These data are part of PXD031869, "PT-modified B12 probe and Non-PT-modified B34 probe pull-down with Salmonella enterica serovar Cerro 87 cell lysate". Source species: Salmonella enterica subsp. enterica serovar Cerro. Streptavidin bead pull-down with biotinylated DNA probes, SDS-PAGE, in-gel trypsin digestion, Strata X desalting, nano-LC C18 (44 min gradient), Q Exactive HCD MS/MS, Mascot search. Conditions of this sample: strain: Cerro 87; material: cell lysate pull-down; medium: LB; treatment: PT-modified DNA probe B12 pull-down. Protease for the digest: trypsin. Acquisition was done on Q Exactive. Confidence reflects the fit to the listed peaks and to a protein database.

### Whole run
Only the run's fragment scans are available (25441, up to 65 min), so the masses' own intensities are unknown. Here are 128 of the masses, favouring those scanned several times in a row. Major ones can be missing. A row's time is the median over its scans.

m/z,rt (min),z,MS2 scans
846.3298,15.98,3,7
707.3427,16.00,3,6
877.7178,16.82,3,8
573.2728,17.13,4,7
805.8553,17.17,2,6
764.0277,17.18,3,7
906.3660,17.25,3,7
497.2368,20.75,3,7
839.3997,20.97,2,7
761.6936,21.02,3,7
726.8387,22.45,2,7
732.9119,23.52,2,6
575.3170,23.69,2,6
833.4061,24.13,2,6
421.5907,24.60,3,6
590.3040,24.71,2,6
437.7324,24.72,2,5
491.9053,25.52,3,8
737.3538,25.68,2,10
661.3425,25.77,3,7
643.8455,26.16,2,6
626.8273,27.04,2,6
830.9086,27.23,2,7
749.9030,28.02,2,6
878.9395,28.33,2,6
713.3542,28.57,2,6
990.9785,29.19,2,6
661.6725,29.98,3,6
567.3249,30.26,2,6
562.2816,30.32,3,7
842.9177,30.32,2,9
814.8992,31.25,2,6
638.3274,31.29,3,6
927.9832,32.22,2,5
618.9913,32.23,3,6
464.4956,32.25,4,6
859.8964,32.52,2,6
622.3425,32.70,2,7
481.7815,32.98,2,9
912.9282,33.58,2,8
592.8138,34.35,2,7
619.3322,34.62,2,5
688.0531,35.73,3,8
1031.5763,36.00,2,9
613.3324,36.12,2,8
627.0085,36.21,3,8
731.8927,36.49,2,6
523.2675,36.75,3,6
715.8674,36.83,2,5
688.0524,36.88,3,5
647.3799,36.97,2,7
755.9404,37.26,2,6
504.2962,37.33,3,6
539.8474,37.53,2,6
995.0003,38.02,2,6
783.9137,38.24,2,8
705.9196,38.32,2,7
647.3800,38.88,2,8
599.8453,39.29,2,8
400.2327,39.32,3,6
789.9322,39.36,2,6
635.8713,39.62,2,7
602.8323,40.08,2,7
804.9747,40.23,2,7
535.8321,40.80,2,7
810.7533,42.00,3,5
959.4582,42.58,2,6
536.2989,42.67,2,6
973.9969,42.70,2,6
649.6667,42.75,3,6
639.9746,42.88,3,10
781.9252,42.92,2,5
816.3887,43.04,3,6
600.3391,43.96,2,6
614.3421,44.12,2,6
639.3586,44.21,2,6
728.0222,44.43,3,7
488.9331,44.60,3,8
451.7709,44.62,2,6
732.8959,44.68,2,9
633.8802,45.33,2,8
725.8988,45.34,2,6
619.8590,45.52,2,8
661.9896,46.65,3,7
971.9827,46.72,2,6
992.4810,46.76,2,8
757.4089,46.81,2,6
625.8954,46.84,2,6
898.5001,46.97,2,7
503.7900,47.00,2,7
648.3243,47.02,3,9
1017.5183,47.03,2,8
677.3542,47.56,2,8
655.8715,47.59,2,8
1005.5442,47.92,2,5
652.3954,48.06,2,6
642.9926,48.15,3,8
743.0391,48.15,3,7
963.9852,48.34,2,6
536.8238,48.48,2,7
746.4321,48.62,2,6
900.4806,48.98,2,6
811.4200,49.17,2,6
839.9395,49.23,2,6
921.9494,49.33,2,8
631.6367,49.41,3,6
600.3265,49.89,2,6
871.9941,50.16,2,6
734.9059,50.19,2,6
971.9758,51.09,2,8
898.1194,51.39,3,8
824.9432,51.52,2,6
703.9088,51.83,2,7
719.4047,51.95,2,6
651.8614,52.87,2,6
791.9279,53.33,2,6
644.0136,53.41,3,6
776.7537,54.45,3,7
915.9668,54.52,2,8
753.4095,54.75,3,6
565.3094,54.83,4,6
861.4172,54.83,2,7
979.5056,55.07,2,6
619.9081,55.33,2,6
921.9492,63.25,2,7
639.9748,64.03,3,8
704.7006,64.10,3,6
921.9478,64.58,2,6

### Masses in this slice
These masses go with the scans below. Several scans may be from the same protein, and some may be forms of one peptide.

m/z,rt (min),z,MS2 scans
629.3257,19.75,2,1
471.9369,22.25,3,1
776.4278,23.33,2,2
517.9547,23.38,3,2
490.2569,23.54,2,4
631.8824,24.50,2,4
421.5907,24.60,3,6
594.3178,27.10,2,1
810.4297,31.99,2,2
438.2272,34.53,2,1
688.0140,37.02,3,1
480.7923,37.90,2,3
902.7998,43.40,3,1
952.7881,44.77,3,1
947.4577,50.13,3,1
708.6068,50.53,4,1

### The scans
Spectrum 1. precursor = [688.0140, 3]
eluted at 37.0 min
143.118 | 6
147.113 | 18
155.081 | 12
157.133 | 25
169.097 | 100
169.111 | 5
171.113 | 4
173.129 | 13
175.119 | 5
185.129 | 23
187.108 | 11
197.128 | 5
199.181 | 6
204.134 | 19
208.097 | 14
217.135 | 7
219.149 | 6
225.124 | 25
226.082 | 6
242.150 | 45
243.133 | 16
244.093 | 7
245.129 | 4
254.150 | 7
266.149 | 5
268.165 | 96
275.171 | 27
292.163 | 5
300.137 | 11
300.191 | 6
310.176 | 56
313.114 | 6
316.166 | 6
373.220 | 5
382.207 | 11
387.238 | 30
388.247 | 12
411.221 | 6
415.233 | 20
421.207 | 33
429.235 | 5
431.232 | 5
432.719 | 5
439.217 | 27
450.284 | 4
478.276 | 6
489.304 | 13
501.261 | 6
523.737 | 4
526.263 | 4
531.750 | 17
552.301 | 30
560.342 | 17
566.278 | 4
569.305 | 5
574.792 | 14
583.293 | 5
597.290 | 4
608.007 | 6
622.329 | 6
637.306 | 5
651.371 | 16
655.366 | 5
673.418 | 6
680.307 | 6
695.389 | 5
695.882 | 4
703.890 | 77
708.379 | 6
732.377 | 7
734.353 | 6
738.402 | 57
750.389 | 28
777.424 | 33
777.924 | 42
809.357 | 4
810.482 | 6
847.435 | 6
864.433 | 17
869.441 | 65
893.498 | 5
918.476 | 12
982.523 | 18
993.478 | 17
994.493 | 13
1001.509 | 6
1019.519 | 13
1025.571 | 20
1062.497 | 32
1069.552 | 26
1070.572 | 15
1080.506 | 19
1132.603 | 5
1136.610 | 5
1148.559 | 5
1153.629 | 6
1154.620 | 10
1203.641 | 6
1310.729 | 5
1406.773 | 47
Peak assignments: 147.113: y1, 157.133: a2, 185.129: b2, 292.163: y2-18, 300.191: internal-SVI, 310.176: y2, 421.207: y3-18, 429.235: internal-SVIE, 431.232: internal-LMSV, 432.719: b9^2, 439.217: y3, 450.284: a5, 478.276: b5, 531.750: b11-18^2, 552.301: y4, 622.329: b7, 651.371: y5, 732.377: b8-18, 738.402: y6, 750.389: b8, 864.433: b9, 869.441: y7, 982.523: y8, 993.478: b10, 1062.497: b11-18, 1069.552: y9, 1080.506: b11
Likeliest peptide: LAVGHGSQNESLMSVIEYK
How sure: very high, 99%
Protein: Probable cytosol aminopeptidase (pepA, Q8ZK29)

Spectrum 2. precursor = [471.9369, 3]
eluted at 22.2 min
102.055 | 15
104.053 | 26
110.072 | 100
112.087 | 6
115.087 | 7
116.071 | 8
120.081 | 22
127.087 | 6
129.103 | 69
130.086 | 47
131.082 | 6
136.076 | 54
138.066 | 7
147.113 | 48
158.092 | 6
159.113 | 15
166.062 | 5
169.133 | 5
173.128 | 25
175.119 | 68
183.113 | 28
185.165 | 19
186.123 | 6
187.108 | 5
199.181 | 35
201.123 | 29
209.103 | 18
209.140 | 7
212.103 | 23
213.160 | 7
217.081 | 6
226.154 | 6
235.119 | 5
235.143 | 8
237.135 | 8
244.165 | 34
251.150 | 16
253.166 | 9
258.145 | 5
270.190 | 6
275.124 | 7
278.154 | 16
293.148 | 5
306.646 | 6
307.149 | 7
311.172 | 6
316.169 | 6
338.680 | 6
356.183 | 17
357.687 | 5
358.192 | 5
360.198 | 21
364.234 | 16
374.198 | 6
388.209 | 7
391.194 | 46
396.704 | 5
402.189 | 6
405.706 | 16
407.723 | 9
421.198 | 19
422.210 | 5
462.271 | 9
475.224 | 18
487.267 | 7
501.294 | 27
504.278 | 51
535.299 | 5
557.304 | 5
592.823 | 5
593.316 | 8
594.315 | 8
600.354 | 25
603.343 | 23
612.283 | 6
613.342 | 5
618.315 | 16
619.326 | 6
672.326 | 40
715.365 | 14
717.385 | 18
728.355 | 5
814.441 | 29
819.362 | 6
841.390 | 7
Peak assignments: 102.055: E immonium, 110.072: H immonium, 112.087: R-17 immonium, 158.092: y1-17, 175.119: y1, 199.181: a2, 251.150: b4^2, 311.172: internal-VPN, 364.234: b3, 388.209: internal-LHH, 391.194: y3, 407.723: y7^2, 501.294: b4, 504.278: y4, 594.315: y10^2, 600.354: b5, 603.343: y5, 717.385: y6, 814.441: y7
Likeliest peptide: LLHHVPNVLSER
How sure: very high, 99%
Protein: Probable cytosol aminopeptidase (pepA, Q8ZK29)

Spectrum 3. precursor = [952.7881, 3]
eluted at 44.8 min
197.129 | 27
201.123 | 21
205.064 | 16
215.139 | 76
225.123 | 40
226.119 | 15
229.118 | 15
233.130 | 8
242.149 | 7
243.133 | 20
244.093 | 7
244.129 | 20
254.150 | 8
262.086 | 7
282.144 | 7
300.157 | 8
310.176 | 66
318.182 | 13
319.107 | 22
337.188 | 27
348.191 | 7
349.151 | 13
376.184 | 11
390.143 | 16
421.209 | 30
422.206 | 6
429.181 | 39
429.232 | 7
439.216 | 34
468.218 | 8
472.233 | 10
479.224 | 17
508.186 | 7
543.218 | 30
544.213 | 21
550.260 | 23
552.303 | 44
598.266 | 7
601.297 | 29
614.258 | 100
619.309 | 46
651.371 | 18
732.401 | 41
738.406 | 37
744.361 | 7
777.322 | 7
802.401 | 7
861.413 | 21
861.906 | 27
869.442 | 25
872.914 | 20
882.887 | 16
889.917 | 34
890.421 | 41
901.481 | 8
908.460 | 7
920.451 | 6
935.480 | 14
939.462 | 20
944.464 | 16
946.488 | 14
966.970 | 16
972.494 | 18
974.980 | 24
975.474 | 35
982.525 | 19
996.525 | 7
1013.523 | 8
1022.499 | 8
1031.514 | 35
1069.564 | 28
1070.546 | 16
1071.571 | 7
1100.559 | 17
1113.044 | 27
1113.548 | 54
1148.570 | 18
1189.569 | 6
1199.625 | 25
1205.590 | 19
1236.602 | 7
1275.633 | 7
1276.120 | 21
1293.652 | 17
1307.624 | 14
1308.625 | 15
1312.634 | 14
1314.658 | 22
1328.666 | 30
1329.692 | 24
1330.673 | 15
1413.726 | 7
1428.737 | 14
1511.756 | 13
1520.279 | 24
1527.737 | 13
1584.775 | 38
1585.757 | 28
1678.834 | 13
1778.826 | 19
Compared with scan 1, this peptide measures about 794.32 Da heavier. The peaks in common include that scan's y2, y3, y4, y5, y6, y7, y8 and y9.
Peak assignments: 201.123: internal-SL, 205.064: internal-GM[+15.9949], 215.139: a2, 225.123: b2-18, 243.133: b2, 244.093: internal-NE, 262.086: internal-M[+15.9949]N, 282.144: b3-18, 300.157: b3, 310.176: y2, 319.107: internal-GM[+15.9949]N, 348.191: internal-AYL, 349.151: internal-NAY, 390.143: internal-GM[+15.9949]NA, 421.209: y3-18, 429.181: b4-18, 429.232: internal-SVIE, 439.216: y3, 543.218: b5-18, 544.213: b5-17, 552.303: y4, 614.258: b6-18, 651.371: y5, 738.406: y6, 777.322: b7-18, 861.413: y15^2, 869.442: y7, 889.917: y16^2, 890.421: b8-18, 939.462: y17^2, 974.980: y18^2, 975.474: y18^2+i, 982.525: y8, 1022.499: y19-18^2, 1031.514: y19^2, 1069.564: y9, 1113.044: y20^2, 1113.548: y20^2+i, 1148.570: y21^2, 1205.590: y22^2, 1307.624: y24^2, 1312.634: y11, 1527.737: y13, 1584.775: y14, 1778.826: y16
Likeliest peptide: ELGM[+15.9949]NAYLAVGHGSQNESLMSVIEYK
How sure: very high, 99%
Protein: Probable cytosol aminopeptidase (pepA, Q8ZK29)

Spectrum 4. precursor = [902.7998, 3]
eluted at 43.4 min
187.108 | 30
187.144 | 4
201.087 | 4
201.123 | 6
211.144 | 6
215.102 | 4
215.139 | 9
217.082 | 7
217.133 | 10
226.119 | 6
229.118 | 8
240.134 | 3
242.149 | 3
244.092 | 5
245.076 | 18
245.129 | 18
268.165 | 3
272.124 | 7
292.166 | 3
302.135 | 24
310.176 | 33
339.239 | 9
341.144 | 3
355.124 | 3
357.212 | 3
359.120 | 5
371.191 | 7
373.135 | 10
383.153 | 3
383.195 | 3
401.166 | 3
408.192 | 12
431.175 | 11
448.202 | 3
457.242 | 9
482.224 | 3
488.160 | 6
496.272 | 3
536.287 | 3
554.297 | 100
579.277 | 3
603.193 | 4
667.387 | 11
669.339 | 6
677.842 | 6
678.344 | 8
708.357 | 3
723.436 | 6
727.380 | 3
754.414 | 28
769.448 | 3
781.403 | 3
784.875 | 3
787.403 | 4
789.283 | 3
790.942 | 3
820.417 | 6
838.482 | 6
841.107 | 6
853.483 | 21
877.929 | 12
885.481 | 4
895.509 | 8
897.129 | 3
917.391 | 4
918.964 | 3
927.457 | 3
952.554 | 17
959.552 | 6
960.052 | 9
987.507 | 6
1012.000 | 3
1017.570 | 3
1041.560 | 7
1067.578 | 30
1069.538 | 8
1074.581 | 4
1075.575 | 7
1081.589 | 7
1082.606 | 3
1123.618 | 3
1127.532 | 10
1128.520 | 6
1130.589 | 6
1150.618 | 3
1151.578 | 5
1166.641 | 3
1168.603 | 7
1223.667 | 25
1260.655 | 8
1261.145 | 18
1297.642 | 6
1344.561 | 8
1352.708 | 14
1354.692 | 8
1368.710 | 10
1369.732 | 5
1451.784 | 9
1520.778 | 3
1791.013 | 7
Peak assignments: 187.108: b2, 201.123: internal-SL, 211.144: internal-PL, 215.102: internal-VD, 217.082: internal-DE-28, 217.133: internal-PF-28, 229.118: internal-VE, 244.092: internal-QD, 245.076: internal-DE, 245.129: internal-PF, 272.124: internal-GVD, 292.166: y2-18, 302.135: b3, 310.176: y2, 339.239: internal-KPL, 355.124: internal-DEQ-18, 357.212: internal-KVE, 359.120: internal-QDD, 371.191: internal-GVDV, 373.135: internal-DEQ, 401.166: internal-EGVD, 408.192: internal-PFY, 431.175: b4, 457.242: y3, 488.160: internal-DEQD, 536.287: y4-18, 554.297: y4, 667.387: y5, 669.339: b12-17^2, 677.842: b12^2, 678.344: b12^2+i, 754.414: y6, 789.283: b7, 820.417: b15^2, 838.482: y15-17^2, 853.483: y7, 877.929: b16^2, 895.509: y16^2, 897.129: parent-17^3, 917.391: b8, 918.964: b17-17^2, 927.457: b17^2, 952.554: y8, 959.552: y17^2, 960.052: y17^2+i, 1012.000: b19-17^2, 1067.578: y9, 1074.581: y19^2, 1127.532: b10, 1166.641: y10, 1223.667: y11, 1260.655: y22^2, 1352.708: y12, 1354.692: b12, 1451.784: y13
Likeliest peptide: SVDEQDDKPLKVEGVDVVSLPFYK
How sure: very high, 99%
Protein: tRNA sulfurtransferase (thiI, P55913)

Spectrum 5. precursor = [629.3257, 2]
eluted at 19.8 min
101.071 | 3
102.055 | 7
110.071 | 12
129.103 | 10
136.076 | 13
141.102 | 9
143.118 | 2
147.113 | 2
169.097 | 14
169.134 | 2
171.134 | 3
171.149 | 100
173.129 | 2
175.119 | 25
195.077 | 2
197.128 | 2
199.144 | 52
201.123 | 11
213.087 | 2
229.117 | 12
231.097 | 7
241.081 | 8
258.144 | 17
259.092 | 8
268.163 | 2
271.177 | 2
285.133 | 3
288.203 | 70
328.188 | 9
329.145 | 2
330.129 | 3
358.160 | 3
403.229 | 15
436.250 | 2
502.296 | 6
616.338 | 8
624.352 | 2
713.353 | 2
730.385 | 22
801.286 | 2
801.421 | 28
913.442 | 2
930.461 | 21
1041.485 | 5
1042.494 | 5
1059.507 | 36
Peak assignments: 102.055: E immonium, 171.149: a2, 175.119: y1, 199.144: b2, 201.123: internal-VE-28, 229.117: internal-VE, 231.097: internal-EE-28, 241.081: internal-EE-18, 259.092: internal-EE, 271.177: y2-17, 288.203: y2, 328.188: b3, 329.145: internal-NVD, 330.129: internal-EEA, 358.160: internal-VEE, 403.229: y3, 502.296: y4, 616.338: y5, 713.353: y6-17, 730.385: y6, 801.421: y7, 913.442: y8-17, 930.461: y8, 1041.485: y9-18, 1042.494: y9-18+i, 1059.507: y9
Likeliest peptide: VVEEANNVDIR
How sure: very high, 99%
Protein: tRNA sulfurtransferase (thiI, P55913)

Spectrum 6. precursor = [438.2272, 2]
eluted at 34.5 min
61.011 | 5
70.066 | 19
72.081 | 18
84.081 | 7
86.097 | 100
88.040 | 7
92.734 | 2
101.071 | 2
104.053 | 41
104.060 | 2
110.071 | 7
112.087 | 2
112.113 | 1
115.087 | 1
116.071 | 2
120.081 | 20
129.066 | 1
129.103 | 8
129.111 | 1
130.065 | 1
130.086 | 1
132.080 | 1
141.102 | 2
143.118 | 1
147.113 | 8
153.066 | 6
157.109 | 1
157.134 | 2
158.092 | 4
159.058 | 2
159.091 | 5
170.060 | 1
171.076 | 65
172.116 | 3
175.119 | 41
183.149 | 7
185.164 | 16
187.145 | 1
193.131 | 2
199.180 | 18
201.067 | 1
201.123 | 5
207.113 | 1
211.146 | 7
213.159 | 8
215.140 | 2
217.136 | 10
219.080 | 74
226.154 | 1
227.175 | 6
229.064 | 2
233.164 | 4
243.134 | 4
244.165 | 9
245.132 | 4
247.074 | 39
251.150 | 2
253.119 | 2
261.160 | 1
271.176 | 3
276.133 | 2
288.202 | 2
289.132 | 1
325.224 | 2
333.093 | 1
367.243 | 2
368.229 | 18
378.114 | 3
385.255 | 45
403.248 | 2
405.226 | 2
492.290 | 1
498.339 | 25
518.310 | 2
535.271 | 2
Peak assignments: 70.066: P immonium, 86.097: L/I immonium, 88.040: a1, 104.053: M immonium, 112.087: R-17 immonium, 157.109: y1-18, 158.092: y1-17, 175.119: y1, 183.149: internal-LP-28, 211.146: internal-LP, 217.136: internal-ML-28, 219.080: a2, 229.064: b2-18, 245.132: internal-ML, 247.074: b2, 271.176: y2-17, 288.202: y2, 367.243: y3-18, 368.229: y3-17, 378.114: b3, 385.255: y3, 498.339: y4
Likeliest peptide: DMMLPLR
How sure: high, 95%
Protein: Protein translocase subunit SecE (secE, P0A2D3)

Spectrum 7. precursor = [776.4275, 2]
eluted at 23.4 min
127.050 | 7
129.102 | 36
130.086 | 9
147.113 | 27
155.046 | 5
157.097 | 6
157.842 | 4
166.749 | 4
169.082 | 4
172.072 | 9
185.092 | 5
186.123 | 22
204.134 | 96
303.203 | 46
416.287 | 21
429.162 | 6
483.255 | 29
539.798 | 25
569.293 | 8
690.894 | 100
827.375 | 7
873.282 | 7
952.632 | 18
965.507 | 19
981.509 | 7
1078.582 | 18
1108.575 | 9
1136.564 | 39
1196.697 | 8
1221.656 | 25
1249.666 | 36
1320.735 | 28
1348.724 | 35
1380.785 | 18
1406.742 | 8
Peak assignments: 129.102: y1-18, 130.086: y1-17, 147.113: y1, 155.046: b2-17, 157.097: internal-VG, 172.072: b2, 185.092: internal-PS, 186.123: y2-18, 204.134: y2, 303.203: y3, 416.287: y4, 429.162: internal-PSED, 690.894: y13^2, 952.632: y9, 1108.575: a11, 1136.564: b11, 1196.697: y11, 1320.735: a13, 1348.724: b13, 1380.785: y13
Likeliest peptide: GNPSEDARPIVLVGK
How sure: very high, 99%
Protein: Probable cytosol aminopeptidase (pepA, Q8ZK29)

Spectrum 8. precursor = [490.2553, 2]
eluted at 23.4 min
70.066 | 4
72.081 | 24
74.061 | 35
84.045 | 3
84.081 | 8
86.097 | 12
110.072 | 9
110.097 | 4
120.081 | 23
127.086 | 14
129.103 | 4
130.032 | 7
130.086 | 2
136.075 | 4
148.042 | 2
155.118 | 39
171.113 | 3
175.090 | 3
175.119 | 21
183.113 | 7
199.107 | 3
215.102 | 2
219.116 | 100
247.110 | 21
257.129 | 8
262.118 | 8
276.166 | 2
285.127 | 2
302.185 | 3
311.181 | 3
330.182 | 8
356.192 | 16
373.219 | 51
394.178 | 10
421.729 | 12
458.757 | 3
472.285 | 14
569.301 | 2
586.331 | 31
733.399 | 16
Peak assignments: 70.066: P immonium, 72.081: V immonium, 74.061: T immonium, 120.081: F immonium, 171.113: internal-PT-28, 175.119: y1, 183.113: b2-64, 199.107: internal-PT, 219.116: a2, 247.110: b2, 262.118: internal-FN, 276.166: y2, 330.182: b3-64, 356.192: y3-17, 373.219: y3, 394.178: b3, 472.285: y4, 569.301: y5-17, 586.331: y5, 733.399: y6
Likeliest peptide: M[+15.9949]VFNVPTR
How sure: very high, 99%
Protein: Probable cytosol aminopeptidase (pepA, Q8ZK29)

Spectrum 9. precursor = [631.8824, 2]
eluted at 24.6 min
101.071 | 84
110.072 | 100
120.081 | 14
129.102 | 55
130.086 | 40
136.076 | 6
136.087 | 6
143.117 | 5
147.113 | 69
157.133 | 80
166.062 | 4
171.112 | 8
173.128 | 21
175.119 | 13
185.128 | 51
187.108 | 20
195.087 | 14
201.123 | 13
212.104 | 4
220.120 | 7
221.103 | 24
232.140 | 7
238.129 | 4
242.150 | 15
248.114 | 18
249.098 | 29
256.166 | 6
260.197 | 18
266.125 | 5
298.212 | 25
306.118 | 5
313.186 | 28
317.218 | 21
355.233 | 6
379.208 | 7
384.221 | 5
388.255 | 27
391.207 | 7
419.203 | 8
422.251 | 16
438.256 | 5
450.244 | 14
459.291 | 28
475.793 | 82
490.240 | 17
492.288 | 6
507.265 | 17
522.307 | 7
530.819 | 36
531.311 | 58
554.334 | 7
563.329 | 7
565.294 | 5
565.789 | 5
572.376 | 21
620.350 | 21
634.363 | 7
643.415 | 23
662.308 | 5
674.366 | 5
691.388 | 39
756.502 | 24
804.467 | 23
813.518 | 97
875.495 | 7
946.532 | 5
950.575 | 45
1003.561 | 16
Peak assignments: 101.071: Q immonium, 110.072: H immonium, 129.102: y1-18, 130.086: y1-17, 143.117: internal-GL-28, 147.113: y1, 157.133: a2, 171.112: internal-GL, 185.128: b2, 195.087: internal-HG, 238.129: internal-QH-28, 242.150: internal-IQ, 256.166: internal-AIA, 260.197: y2, 266.125: internal-QH, 298.212: internal-LAI, 313.186: b3, 317.218: y3, 355.233: internal-GLAI, 379.208: internal-IQH, 388.255: y4, 422.251: a4, 438.256: b9^2, 450.244: b4, 459.291: y5, 475.793: y10^2, 490.240: b5-17, 507.265: b5, 531.311: y11-17^2, 572.376: y6, 620.350: b6, 643.415: y7, 674.366: b7-17, 691.388: b7, 756.502: y8, 804.467: b8, 813.518: y9, 950.575: y10, 1003.561: b11
Likeliest peptide: AIQHGLAIAAGIK
How sure: very high, 99%
Protein: Probable cytosol aminopeptidase (pepA, Q8ZK29)

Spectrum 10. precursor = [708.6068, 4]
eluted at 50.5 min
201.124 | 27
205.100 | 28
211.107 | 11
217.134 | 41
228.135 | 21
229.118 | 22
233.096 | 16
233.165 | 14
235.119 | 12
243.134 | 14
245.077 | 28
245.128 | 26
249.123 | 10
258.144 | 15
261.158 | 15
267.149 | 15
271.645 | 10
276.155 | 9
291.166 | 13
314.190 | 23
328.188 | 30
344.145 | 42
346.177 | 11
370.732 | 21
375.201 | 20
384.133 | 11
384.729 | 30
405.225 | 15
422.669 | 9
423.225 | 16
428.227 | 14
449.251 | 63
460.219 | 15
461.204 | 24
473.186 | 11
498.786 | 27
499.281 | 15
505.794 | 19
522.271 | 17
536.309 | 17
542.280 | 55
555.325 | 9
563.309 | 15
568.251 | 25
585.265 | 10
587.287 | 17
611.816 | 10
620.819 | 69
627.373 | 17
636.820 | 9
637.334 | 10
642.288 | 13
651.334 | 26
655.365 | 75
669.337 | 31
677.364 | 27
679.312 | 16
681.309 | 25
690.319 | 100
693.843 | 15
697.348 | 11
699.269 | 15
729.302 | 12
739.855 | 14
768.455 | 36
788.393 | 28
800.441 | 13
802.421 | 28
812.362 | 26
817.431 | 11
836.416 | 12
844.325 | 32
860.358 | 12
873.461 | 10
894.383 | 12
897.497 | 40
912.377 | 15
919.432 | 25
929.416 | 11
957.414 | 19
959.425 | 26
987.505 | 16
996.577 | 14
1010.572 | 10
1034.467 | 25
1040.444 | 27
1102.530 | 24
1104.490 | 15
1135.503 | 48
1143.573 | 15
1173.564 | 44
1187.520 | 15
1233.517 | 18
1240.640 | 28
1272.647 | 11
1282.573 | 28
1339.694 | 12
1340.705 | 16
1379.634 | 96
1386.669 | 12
Peak assignments: 258.144: y2-18, 276.155: y2, 328.188: b6^2, 344.145: internal-VED, 346.177: internal-PFT, 384.133: internal-DMH, 384.729: b7^2, 405.225: internal-PGIH, 423.225: y3, 460.219: y7^2, 461.204: internal-PFTD, 473.186: internal-EVED, 505.794: b9^2, 536.309: y4, 542.280: internal-PGIHH, 555.325: b10^2, 568.251: y9^2, 627.373: a6, 651.334: y5, 655.365: b6, 677.364: b12^2, 681.309: y11-18^2, 690.319: y11^2, 729.302: internal-PFTDMH, 739.855: y12^2, 768.455: b7, 788.393: y6, 919.432: y7, 1010.572: b9, 1034.467: y8, 1135.503: y9, 1282.573: y10, 1379.634: y11
Likeliest peptide: IPGIHHILEVEDVPFTDMHDIFEK
How sure: high, 95%
Protein: tRNA sulfurtransferase (thiI, P55913)
Probably mixed in: TMEPHSASAQFFINVADNAFLNHSGK (4+), giving 233.096: b2, 291.166: y3, 428.227: y4, 802.421: y7, 873.461: y8, 987.505: y9, 1040.444: b10, 1102.530: y10, 1173.564: y11, 1187.520: b11, 1386.669: y13

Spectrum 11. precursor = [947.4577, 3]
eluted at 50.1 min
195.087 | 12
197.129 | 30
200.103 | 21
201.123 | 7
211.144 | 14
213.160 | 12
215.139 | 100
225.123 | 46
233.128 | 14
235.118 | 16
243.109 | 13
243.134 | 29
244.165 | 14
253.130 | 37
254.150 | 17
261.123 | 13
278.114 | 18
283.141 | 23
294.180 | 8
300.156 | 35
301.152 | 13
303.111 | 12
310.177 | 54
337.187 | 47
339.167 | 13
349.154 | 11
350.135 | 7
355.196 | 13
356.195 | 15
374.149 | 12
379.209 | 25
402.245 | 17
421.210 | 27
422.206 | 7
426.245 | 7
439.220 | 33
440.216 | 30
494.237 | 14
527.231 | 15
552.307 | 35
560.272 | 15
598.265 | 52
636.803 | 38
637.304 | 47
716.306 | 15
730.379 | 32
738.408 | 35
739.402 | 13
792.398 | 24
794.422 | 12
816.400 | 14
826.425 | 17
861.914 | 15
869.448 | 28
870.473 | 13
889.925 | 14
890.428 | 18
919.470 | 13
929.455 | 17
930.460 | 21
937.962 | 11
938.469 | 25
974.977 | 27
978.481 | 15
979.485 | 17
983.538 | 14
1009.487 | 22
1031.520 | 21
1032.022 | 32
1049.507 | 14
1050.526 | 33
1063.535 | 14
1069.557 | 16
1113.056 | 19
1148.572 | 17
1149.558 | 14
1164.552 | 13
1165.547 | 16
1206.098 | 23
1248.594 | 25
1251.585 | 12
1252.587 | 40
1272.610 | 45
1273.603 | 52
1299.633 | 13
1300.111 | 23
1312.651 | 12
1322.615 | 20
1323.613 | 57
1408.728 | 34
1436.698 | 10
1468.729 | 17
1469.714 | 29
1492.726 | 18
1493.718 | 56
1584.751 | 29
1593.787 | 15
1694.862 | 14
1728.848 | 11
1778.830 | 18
Relative to scan 3, this peptide measures about 15.99 Da lighter. The peaks in common include that scan's y11, y14, y16, y16^2, y18^2, y19^2, y20^2 and y21^2. Shifted by that mass, divided by the ion's charge: scan 3's y24^2 to 1299.633.
Peak assignments: 215.139: a2, 225.123: b2-18, 243.134: b2, 300.156: b3, 303.111: internal-GMN, 310.177: y2, 349.154: internal-NAY, 374.149: internal-GMNA, 421.210: y3-18, 439.220: y3, 527.231: b5-18, 552.307: y4, 598.265: b6-18, 738.408: y6, 869.448: y7, 889.925: y16^2, 890.428: y16^2+i, 930.460: y17-18^2, 974.977: y18^2, 1031.520: y19^2, 1032.022: y19^2+i, 1069.557: y9, 1113.056: y20^2, 1148.572: y21^2, 1299.633: y24^2, 1312.651: y11, 1584.751: y14, 1778.830: y16
Likeliest peptide: ELGMNAYLAVGHGSQNESLMSVIEYK
How sure: very high, 99%
Protein: Probable cytosol aminopeptidase (pepA, Q8ZK29)

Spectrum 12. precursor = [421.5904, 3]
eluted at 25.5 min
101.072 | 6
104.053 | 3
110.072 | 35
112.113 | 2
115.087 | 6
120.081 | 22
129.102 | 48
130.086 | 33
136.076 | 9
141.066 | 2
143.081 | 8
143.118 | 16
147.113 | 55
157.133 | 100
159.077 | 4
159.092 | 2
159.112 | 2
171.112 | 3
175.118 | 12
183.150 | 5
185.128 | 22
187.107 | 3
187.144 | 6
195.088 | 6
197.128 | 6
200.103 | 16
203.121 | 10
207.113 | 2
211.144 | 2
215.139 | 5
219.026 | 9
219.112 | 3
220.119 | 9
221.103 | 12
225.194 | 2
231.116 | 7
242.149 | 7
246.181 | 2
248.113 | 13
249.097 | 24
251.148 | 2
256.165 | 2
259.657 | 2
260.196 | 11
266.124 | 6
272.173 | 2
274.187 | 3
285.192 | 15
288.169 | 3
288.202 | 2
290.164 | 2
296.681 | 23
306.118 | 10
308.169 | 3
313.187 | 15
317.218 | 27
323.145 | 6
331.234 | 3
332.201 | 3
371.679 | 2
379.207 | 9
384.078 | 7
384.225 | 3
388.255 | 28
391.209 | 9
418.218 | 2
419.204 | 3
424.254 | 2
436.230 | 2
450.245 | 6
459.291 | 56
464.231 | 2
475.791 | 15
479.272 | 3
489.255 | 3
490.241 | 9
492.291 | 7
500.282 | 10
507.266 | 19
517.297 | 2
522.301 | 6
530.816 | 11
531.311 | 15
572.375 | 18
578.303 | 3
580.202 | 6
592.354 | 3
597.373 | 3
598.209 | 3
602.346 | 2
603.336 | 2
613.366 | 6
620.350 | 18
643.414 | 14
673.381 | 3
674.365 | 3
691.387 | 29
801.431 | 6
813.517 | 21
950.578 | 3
The same neutral mass as scan 9, in a different charge state. The peaks in common include that scan's y3, y4, y5, y6, y7, y9, y10 and y10^2.
Peak assignments: 101.072: Q immonium, 110.072: H immonium, 115.087: internal-AA-28, 129.102: y1-18, 130.086: y1-17, 143.081: internal-AA, 143.118: internal-GL-28, 147.113: y1, 157.133: a2, 159.112: y3^2, 171.112: internal-GL, 185.128: b2, 195.088: internal-HG, 200.103: internal-AAG, 242.149: internal-IQ, 256.165: internal-AIA, 260.196: y2, 266.124: internal-QH, 285.192: a3, 308.169: internal-HGL, 313.187: b3, 317.218: y3, 323.145: internal-QHG, 379.207: internal-IQH, 388.255: y4, 436.230: internal-IQHG, 450.245: b4, 459.291: y5, 475.791: y10^2, 479.272: a5, 489.255: b5-18, 490.241: b5-17, 507.266: b5, 531.311: y11-17^2, 572.375: y6, 592.354: a6, 620.350: b6, 643.414: y7, 673.381: b7-18, 674.365: b7-17, 691.387: b7, 813.517: y9, 950.578: y10
Likeliest peptide: AIQHGLAIAAGIK
How sure: very high, 99%
Protein: Probable cytosol aminopeptidase (pepA, Q8ZK29)

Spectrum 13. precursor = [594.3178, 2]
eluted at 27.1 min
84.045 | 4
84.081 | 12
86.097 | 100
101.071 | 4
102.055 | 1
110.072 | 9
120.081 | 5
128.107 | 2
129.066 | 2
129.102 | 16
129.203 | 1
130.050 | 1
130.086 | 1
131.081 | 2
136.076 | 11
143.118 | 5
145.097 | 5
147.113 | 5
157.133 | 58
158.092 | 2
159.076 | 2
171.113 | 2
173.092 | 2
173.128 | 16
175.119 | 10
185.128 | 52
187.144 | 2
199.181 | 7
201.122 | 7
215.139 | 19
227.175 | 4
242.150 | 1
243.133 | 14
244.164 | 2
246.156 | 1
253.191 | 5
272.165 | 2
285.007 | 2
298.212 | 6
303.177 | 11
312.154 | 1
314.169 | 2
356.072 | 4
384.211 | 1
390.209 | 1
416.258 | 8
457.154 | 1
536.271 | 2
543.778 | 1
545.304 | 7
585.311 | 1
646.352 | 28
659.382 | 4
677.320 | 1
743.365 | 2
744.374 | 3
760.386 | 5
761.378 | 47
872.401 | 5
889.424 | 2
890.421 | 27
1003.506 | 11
Peak assignments: nothing assigned
Likeliest peptide: no reliable match
A peptide near this m/z would explain some peaks: ALLENTELGAR (2+), giving 175.119: y1, 185.128: b2, 246.156: y2, 298.212: b3, 303.177: y3, 416.258: y4, 545.304: y5, 646.352: y6

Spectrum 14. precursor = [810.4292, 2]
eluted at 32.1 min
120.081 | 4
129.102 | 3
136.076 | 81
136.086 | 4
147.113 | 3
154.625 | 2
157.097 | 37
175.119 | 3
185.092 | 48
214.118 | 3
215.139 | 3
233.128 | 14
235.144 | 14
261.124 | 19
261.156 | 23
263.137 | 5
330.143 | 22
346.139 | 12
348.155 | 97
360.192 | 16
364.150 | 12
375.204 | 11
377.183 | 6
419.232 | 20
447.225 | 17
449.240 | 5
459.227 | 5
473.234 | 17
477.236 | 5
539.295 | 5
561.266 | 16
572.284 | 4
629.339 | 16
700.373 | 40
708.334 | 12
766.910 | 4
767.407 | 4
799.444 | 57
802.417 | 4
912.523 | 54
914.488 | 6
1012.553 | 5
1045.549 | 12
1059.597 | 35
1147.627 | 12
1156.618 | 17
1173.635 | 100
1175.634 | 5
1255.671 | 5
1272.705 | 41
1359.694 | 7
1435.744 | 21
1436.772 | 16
Peak assignments: nothing assigned
Likeliest peptide: none found

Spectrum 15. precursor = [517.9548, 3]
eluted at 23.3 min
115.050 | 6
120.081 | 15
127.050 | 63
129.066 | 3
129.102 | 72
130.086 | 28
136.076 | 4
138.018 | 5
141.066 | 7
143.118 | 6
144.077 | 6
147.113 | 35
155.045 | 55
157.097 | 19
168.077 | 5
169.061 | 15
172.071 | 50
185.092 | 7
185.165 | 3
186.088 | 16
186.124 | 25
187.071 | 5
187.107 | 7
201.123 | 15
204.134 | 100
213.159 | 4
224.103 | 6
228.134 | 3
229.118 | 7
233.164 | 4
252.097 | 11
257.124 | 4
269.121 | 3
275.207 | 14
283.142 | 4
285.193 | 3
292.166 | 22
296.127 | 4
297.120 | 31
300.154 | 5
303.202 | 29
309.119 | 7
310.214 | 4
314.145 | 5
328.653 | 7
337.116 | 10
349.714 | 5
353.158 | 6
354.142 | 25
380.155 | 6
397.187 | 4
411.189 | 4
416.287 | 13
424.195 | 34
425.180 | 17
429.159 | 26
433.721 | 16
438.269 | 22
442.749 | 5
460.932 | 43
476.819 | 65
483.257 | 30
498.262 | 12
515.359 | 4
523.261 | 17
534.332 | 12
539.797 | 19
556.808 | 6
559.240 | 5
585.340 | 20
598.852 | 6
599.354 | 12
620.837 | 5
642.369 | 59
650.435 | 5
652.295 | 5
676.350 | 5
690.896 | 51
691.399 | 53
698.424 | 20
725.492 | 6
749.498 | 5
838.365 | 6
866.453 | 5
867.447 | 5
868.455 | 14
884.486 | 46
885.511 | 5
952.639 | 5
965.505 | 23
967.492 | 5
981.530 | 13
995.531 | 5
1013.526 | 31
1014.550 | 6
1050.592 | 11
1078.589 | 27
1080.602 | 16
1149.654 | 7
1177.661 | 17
Same neutral mass as scan 7, in a different charge state and at about the same time. Shared peaks include scan 7's b2, y1, y2, y3, y4, y9 and y13^2.
Peak assignments: 129.102: y1-18, 130.086: y1-17, 144.077: a2, 147.113: y1, 155.045: b2-17, 172.071: b2, 186.124: y2-18, 187.107: y2-17, 204.134: y2, 252.097: b3-17, 269.121: b3, 285.193: y3-18, 303.202: y3, 310.214: internal-PIV, 416.287: y4, 429.159: internal-PSED, 460.932: y13^3, 476.819: y9^2, 515.359: y5, 534.332: y10^2, 598.852: y11^2, 642.369: y12^2, 690.896: y13^2, 691.399: y13^2+i, 725.492: y7, 952.639: y9
Likeliest peptide: GNPSEDARPIVLVGK
How sure: very high, 99%
Protein: Probable cytosol aminopeptidase (pepA, Q8ZK29)

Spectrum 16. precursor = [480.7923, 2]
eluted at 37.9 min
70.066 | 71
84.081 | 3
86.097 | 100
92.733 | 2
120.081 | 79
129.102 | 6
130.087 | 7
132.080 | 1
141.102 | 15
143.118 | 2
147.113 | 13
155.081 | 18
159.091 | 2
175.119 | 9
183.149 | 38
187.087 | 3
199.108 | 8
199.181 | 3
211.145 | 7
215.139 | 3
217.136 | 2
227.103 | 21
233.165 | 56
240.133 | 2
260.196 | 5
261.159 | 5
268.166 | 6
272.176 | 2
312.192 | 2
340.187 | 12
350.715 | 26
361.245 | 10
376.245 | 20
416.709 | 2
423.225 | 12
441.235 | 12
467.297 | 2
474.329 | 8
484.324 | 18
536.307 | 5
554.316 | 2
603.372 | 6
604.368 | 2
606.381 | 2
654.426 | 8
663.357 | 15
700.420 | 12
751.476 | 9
Peak assignments: 70.066: P immonium, 84.081: K-17 immonium, 86.097: L/I immonium, 120.081: F immonium, 129.102: y1-18, 130.087: y1-17, 147.113: y1, 199.108: internal-PE-28, 215.139: internal-IT, 227.103: internal-PE, 233.165: a2, 260.196: y2, 261.159: b2, 340.187: internal-PEI, 350.715: y6^2, 361.245: y3, 441.235: internal-PEIT, 474.329: y4, 554.316: internal-PEITI, 603.372: y5, 700.420: y6
Likeliest peptide: LFPEITIK
How sure: very high, 99%
Protein: tRNA sulfurtransferase (thiI, P55913)

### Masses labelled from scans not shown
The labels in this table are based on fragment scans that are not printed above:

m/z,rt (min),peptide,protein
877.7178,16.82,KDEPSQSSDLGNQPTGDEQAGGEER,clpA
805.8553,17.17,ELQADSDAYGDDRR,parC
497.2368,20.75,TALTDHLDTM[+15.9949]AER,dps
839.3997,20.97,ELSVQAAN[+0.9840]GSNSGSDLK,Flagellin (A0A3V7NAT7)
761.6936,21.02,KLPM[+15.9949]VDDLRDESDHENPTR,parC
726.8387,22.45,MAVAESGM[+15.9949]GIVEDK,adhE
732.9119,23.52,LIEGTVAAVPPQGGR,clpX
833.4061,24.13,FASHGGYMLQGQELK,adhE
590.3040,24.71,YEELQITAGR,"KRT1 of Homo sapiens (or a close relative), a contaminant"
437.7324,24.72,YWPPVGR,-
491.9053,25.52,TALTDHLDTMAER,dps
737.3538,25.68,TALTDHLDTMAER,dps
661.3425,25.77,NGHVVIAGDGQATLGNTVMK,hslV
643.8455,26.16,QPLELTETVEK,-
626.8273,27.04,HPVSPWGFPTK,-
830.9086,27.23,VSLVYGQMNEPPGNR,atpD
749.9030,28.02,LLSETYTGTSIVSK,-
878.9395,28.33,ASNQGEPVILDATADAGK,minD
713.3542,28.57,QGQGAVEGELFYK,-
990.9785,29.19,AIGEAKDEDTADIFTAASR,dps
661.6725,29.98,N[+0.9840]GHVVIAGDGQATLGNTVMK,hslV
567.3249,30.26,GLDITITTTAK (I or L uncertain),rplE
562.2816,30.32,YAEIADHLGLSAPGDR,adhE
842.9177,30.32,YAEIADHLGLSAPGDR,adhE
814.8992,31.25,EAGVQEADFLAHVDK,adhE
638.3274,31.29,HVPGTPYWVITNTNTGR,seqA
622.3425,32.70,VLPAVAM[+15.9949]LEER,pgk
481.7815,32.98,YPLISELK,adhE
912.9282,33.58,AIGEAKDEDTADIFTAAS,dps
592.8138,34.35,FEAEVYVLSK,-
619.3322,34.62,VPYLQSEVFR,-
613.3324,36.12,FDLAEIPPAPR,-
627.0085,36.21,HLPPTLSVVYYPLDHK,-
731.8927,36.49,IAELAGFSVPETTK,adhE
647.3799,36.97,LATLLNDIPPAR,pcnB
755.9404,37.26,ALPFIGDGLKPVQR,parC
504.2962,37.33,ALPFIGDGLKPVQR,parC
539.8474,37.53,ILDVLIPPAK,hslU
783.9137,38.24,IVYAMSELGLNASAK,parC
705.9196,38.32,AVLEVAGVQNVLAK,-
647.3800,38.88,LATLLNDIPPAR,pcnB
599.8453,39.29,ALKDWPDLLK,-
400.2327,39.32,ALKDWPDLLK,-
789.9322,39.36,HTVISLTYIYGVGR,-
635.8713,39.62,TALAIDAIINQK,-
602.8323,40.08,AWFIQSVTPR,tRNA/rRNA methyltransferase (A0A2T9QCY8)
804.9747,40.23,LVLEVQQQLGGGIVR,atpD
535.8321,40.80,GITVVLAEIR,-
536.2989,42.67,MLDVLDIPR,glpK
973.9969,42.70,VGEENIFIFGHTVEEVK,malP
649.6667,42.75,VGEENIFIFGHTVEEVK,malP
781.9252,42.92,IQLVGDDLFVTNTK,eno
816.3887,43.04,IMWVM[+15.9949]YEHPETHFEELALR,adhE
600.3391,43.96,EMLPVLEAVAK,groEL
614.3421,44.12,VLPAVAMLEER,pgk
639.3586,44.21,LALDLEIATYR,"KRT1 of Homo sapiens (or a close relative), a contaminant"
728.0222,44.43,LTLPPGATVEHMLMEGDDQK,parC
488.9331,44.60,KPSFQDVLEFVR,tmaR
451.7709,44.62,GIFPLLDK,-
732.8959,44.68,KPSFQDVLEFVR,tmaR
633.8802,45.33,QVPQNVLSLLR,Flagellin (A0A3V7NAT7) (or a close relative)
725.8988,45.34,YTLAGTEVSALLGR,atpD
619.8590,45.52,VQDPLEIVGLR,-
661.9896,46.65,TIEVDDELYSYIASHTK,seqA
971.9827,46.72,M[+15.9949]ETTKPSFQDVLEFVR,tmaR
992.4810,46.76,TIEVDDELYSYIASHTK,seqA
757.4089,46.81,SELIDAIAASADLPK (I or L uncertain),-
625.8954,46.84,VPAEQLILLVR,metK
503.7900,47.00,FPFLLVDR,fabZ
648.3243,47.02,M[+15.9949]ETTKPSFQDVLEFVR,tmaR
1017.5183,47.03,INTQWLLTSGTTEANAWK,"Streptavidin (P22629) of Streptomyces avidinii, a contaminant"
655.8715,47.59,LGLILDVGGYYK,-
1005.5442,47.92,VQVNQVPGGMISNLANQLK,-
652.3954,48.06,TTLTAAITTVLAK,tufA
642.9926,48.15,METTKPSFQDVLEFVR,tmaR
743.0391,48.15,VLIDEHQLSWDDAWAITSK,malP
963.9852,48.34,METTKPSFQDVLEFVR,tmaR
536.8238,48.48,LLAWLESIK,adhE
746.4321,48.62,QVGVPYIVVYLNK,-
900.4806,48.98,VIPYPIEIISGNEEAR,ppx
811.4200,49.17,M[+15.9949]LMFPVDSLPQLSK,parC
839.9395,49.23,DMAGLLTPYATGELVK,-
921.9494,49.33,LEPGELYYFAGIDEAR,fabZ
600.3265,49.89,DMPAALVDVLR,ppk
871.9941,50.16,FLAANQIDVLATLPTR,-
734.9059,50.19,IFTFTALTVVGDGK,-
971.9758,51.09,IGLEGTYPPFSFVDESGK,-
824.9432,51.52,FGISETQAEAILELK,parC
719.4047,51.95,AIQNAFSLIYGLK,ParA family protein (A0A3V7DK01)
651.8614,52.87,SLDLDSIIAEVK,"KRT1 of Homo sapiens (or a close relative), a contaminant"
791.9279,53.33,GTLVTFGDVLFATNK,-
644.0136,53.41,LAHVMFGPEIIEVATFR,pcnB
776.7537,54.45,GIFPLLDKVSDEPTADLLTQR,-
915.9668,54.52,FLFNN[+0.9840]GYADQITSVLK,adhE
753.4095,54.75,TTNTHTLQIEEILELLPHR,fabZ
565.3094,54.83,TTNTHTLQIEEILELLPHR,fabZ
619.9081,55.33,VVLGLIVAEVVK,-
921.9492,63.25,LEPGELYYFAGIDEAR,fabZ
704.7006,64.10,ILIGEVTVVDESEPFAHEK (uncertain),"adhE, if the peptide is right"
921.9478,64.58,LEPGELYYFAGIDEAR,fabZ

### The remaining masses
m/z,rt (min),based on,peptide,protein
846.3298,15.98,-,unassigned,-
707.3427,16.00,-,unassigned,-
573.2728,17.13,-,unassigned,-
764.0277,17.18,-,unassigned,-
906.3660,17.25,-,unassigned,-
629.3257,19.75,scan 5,VVEEANNVDIR,thiI
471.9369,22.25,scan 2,LLHHVPNVLSER,pepA
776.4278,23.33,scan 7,GNPSEDARPIVLVGK,pepA
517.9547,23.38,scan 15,GNPSEDARPIVLVGK,pepA
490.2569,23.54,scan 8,M[+15.9949]VFNVPTR,pepA
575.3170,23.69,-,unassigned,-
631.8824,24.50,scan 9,AIQHGLAIAAGIK,pepA
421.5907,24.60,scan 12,AIQHGLAIAAGIK,pepA
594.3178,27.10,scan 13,unassigned,-
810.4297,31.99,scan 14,unassigned,-
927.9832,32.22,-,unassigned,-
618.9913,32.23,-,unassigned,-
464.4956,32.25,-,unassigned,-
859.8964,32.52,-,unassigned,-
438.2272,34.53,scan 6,DMMLPLR,secE
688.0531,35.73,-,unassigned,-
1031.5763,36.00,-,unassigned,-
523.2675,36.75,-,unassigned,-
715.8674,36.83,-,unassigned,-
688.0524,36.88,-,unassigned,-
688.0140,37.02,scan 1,LAVGHGSQNESLMSVIEYK,pepA
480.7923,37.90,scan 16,LFPEITIK,thiI
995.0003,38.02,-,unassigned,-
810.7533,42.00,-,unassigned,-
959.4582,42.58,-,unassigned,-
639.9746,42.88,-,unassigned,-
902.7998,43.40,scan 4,SVDEQDDKPLKVEGVDVVSLPFYK,thiI
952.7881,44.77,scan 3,ELGM[+15.9949]NAYLAVGHGSQNESLMSVIEYK,pepA
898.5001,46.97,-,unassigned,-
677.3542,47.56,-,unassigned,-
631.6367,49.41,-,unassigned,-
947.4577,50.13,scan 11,ELGMNAYLAVGHGSQNESLMSVIEYK,pepA
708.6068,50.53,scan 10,IPGIHHILEVEDVPFTDMHDIFEK,thiI
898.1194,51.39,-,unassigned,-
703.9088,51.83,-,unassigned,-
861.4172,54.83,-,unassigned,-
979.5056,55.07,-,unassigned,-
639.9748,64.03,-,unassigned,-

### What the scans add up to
- Scans 1, 2, 3, 7, 8, 9, 11, 12 and 15: 6 peptides of Probable cytosol aminopeptidase (pepA, Q8ZK29). These scans cover residues 61-72, 157-164, 173-185 and 230-270 of its 503 residues.
- Scans 4, 5, 10 and 16: 4 peptides of tRNA sulfurtransferase (thiI, P55913). These scans cover residues 7-14, 70-93, 375-385 and 415-438 of its 482 residues.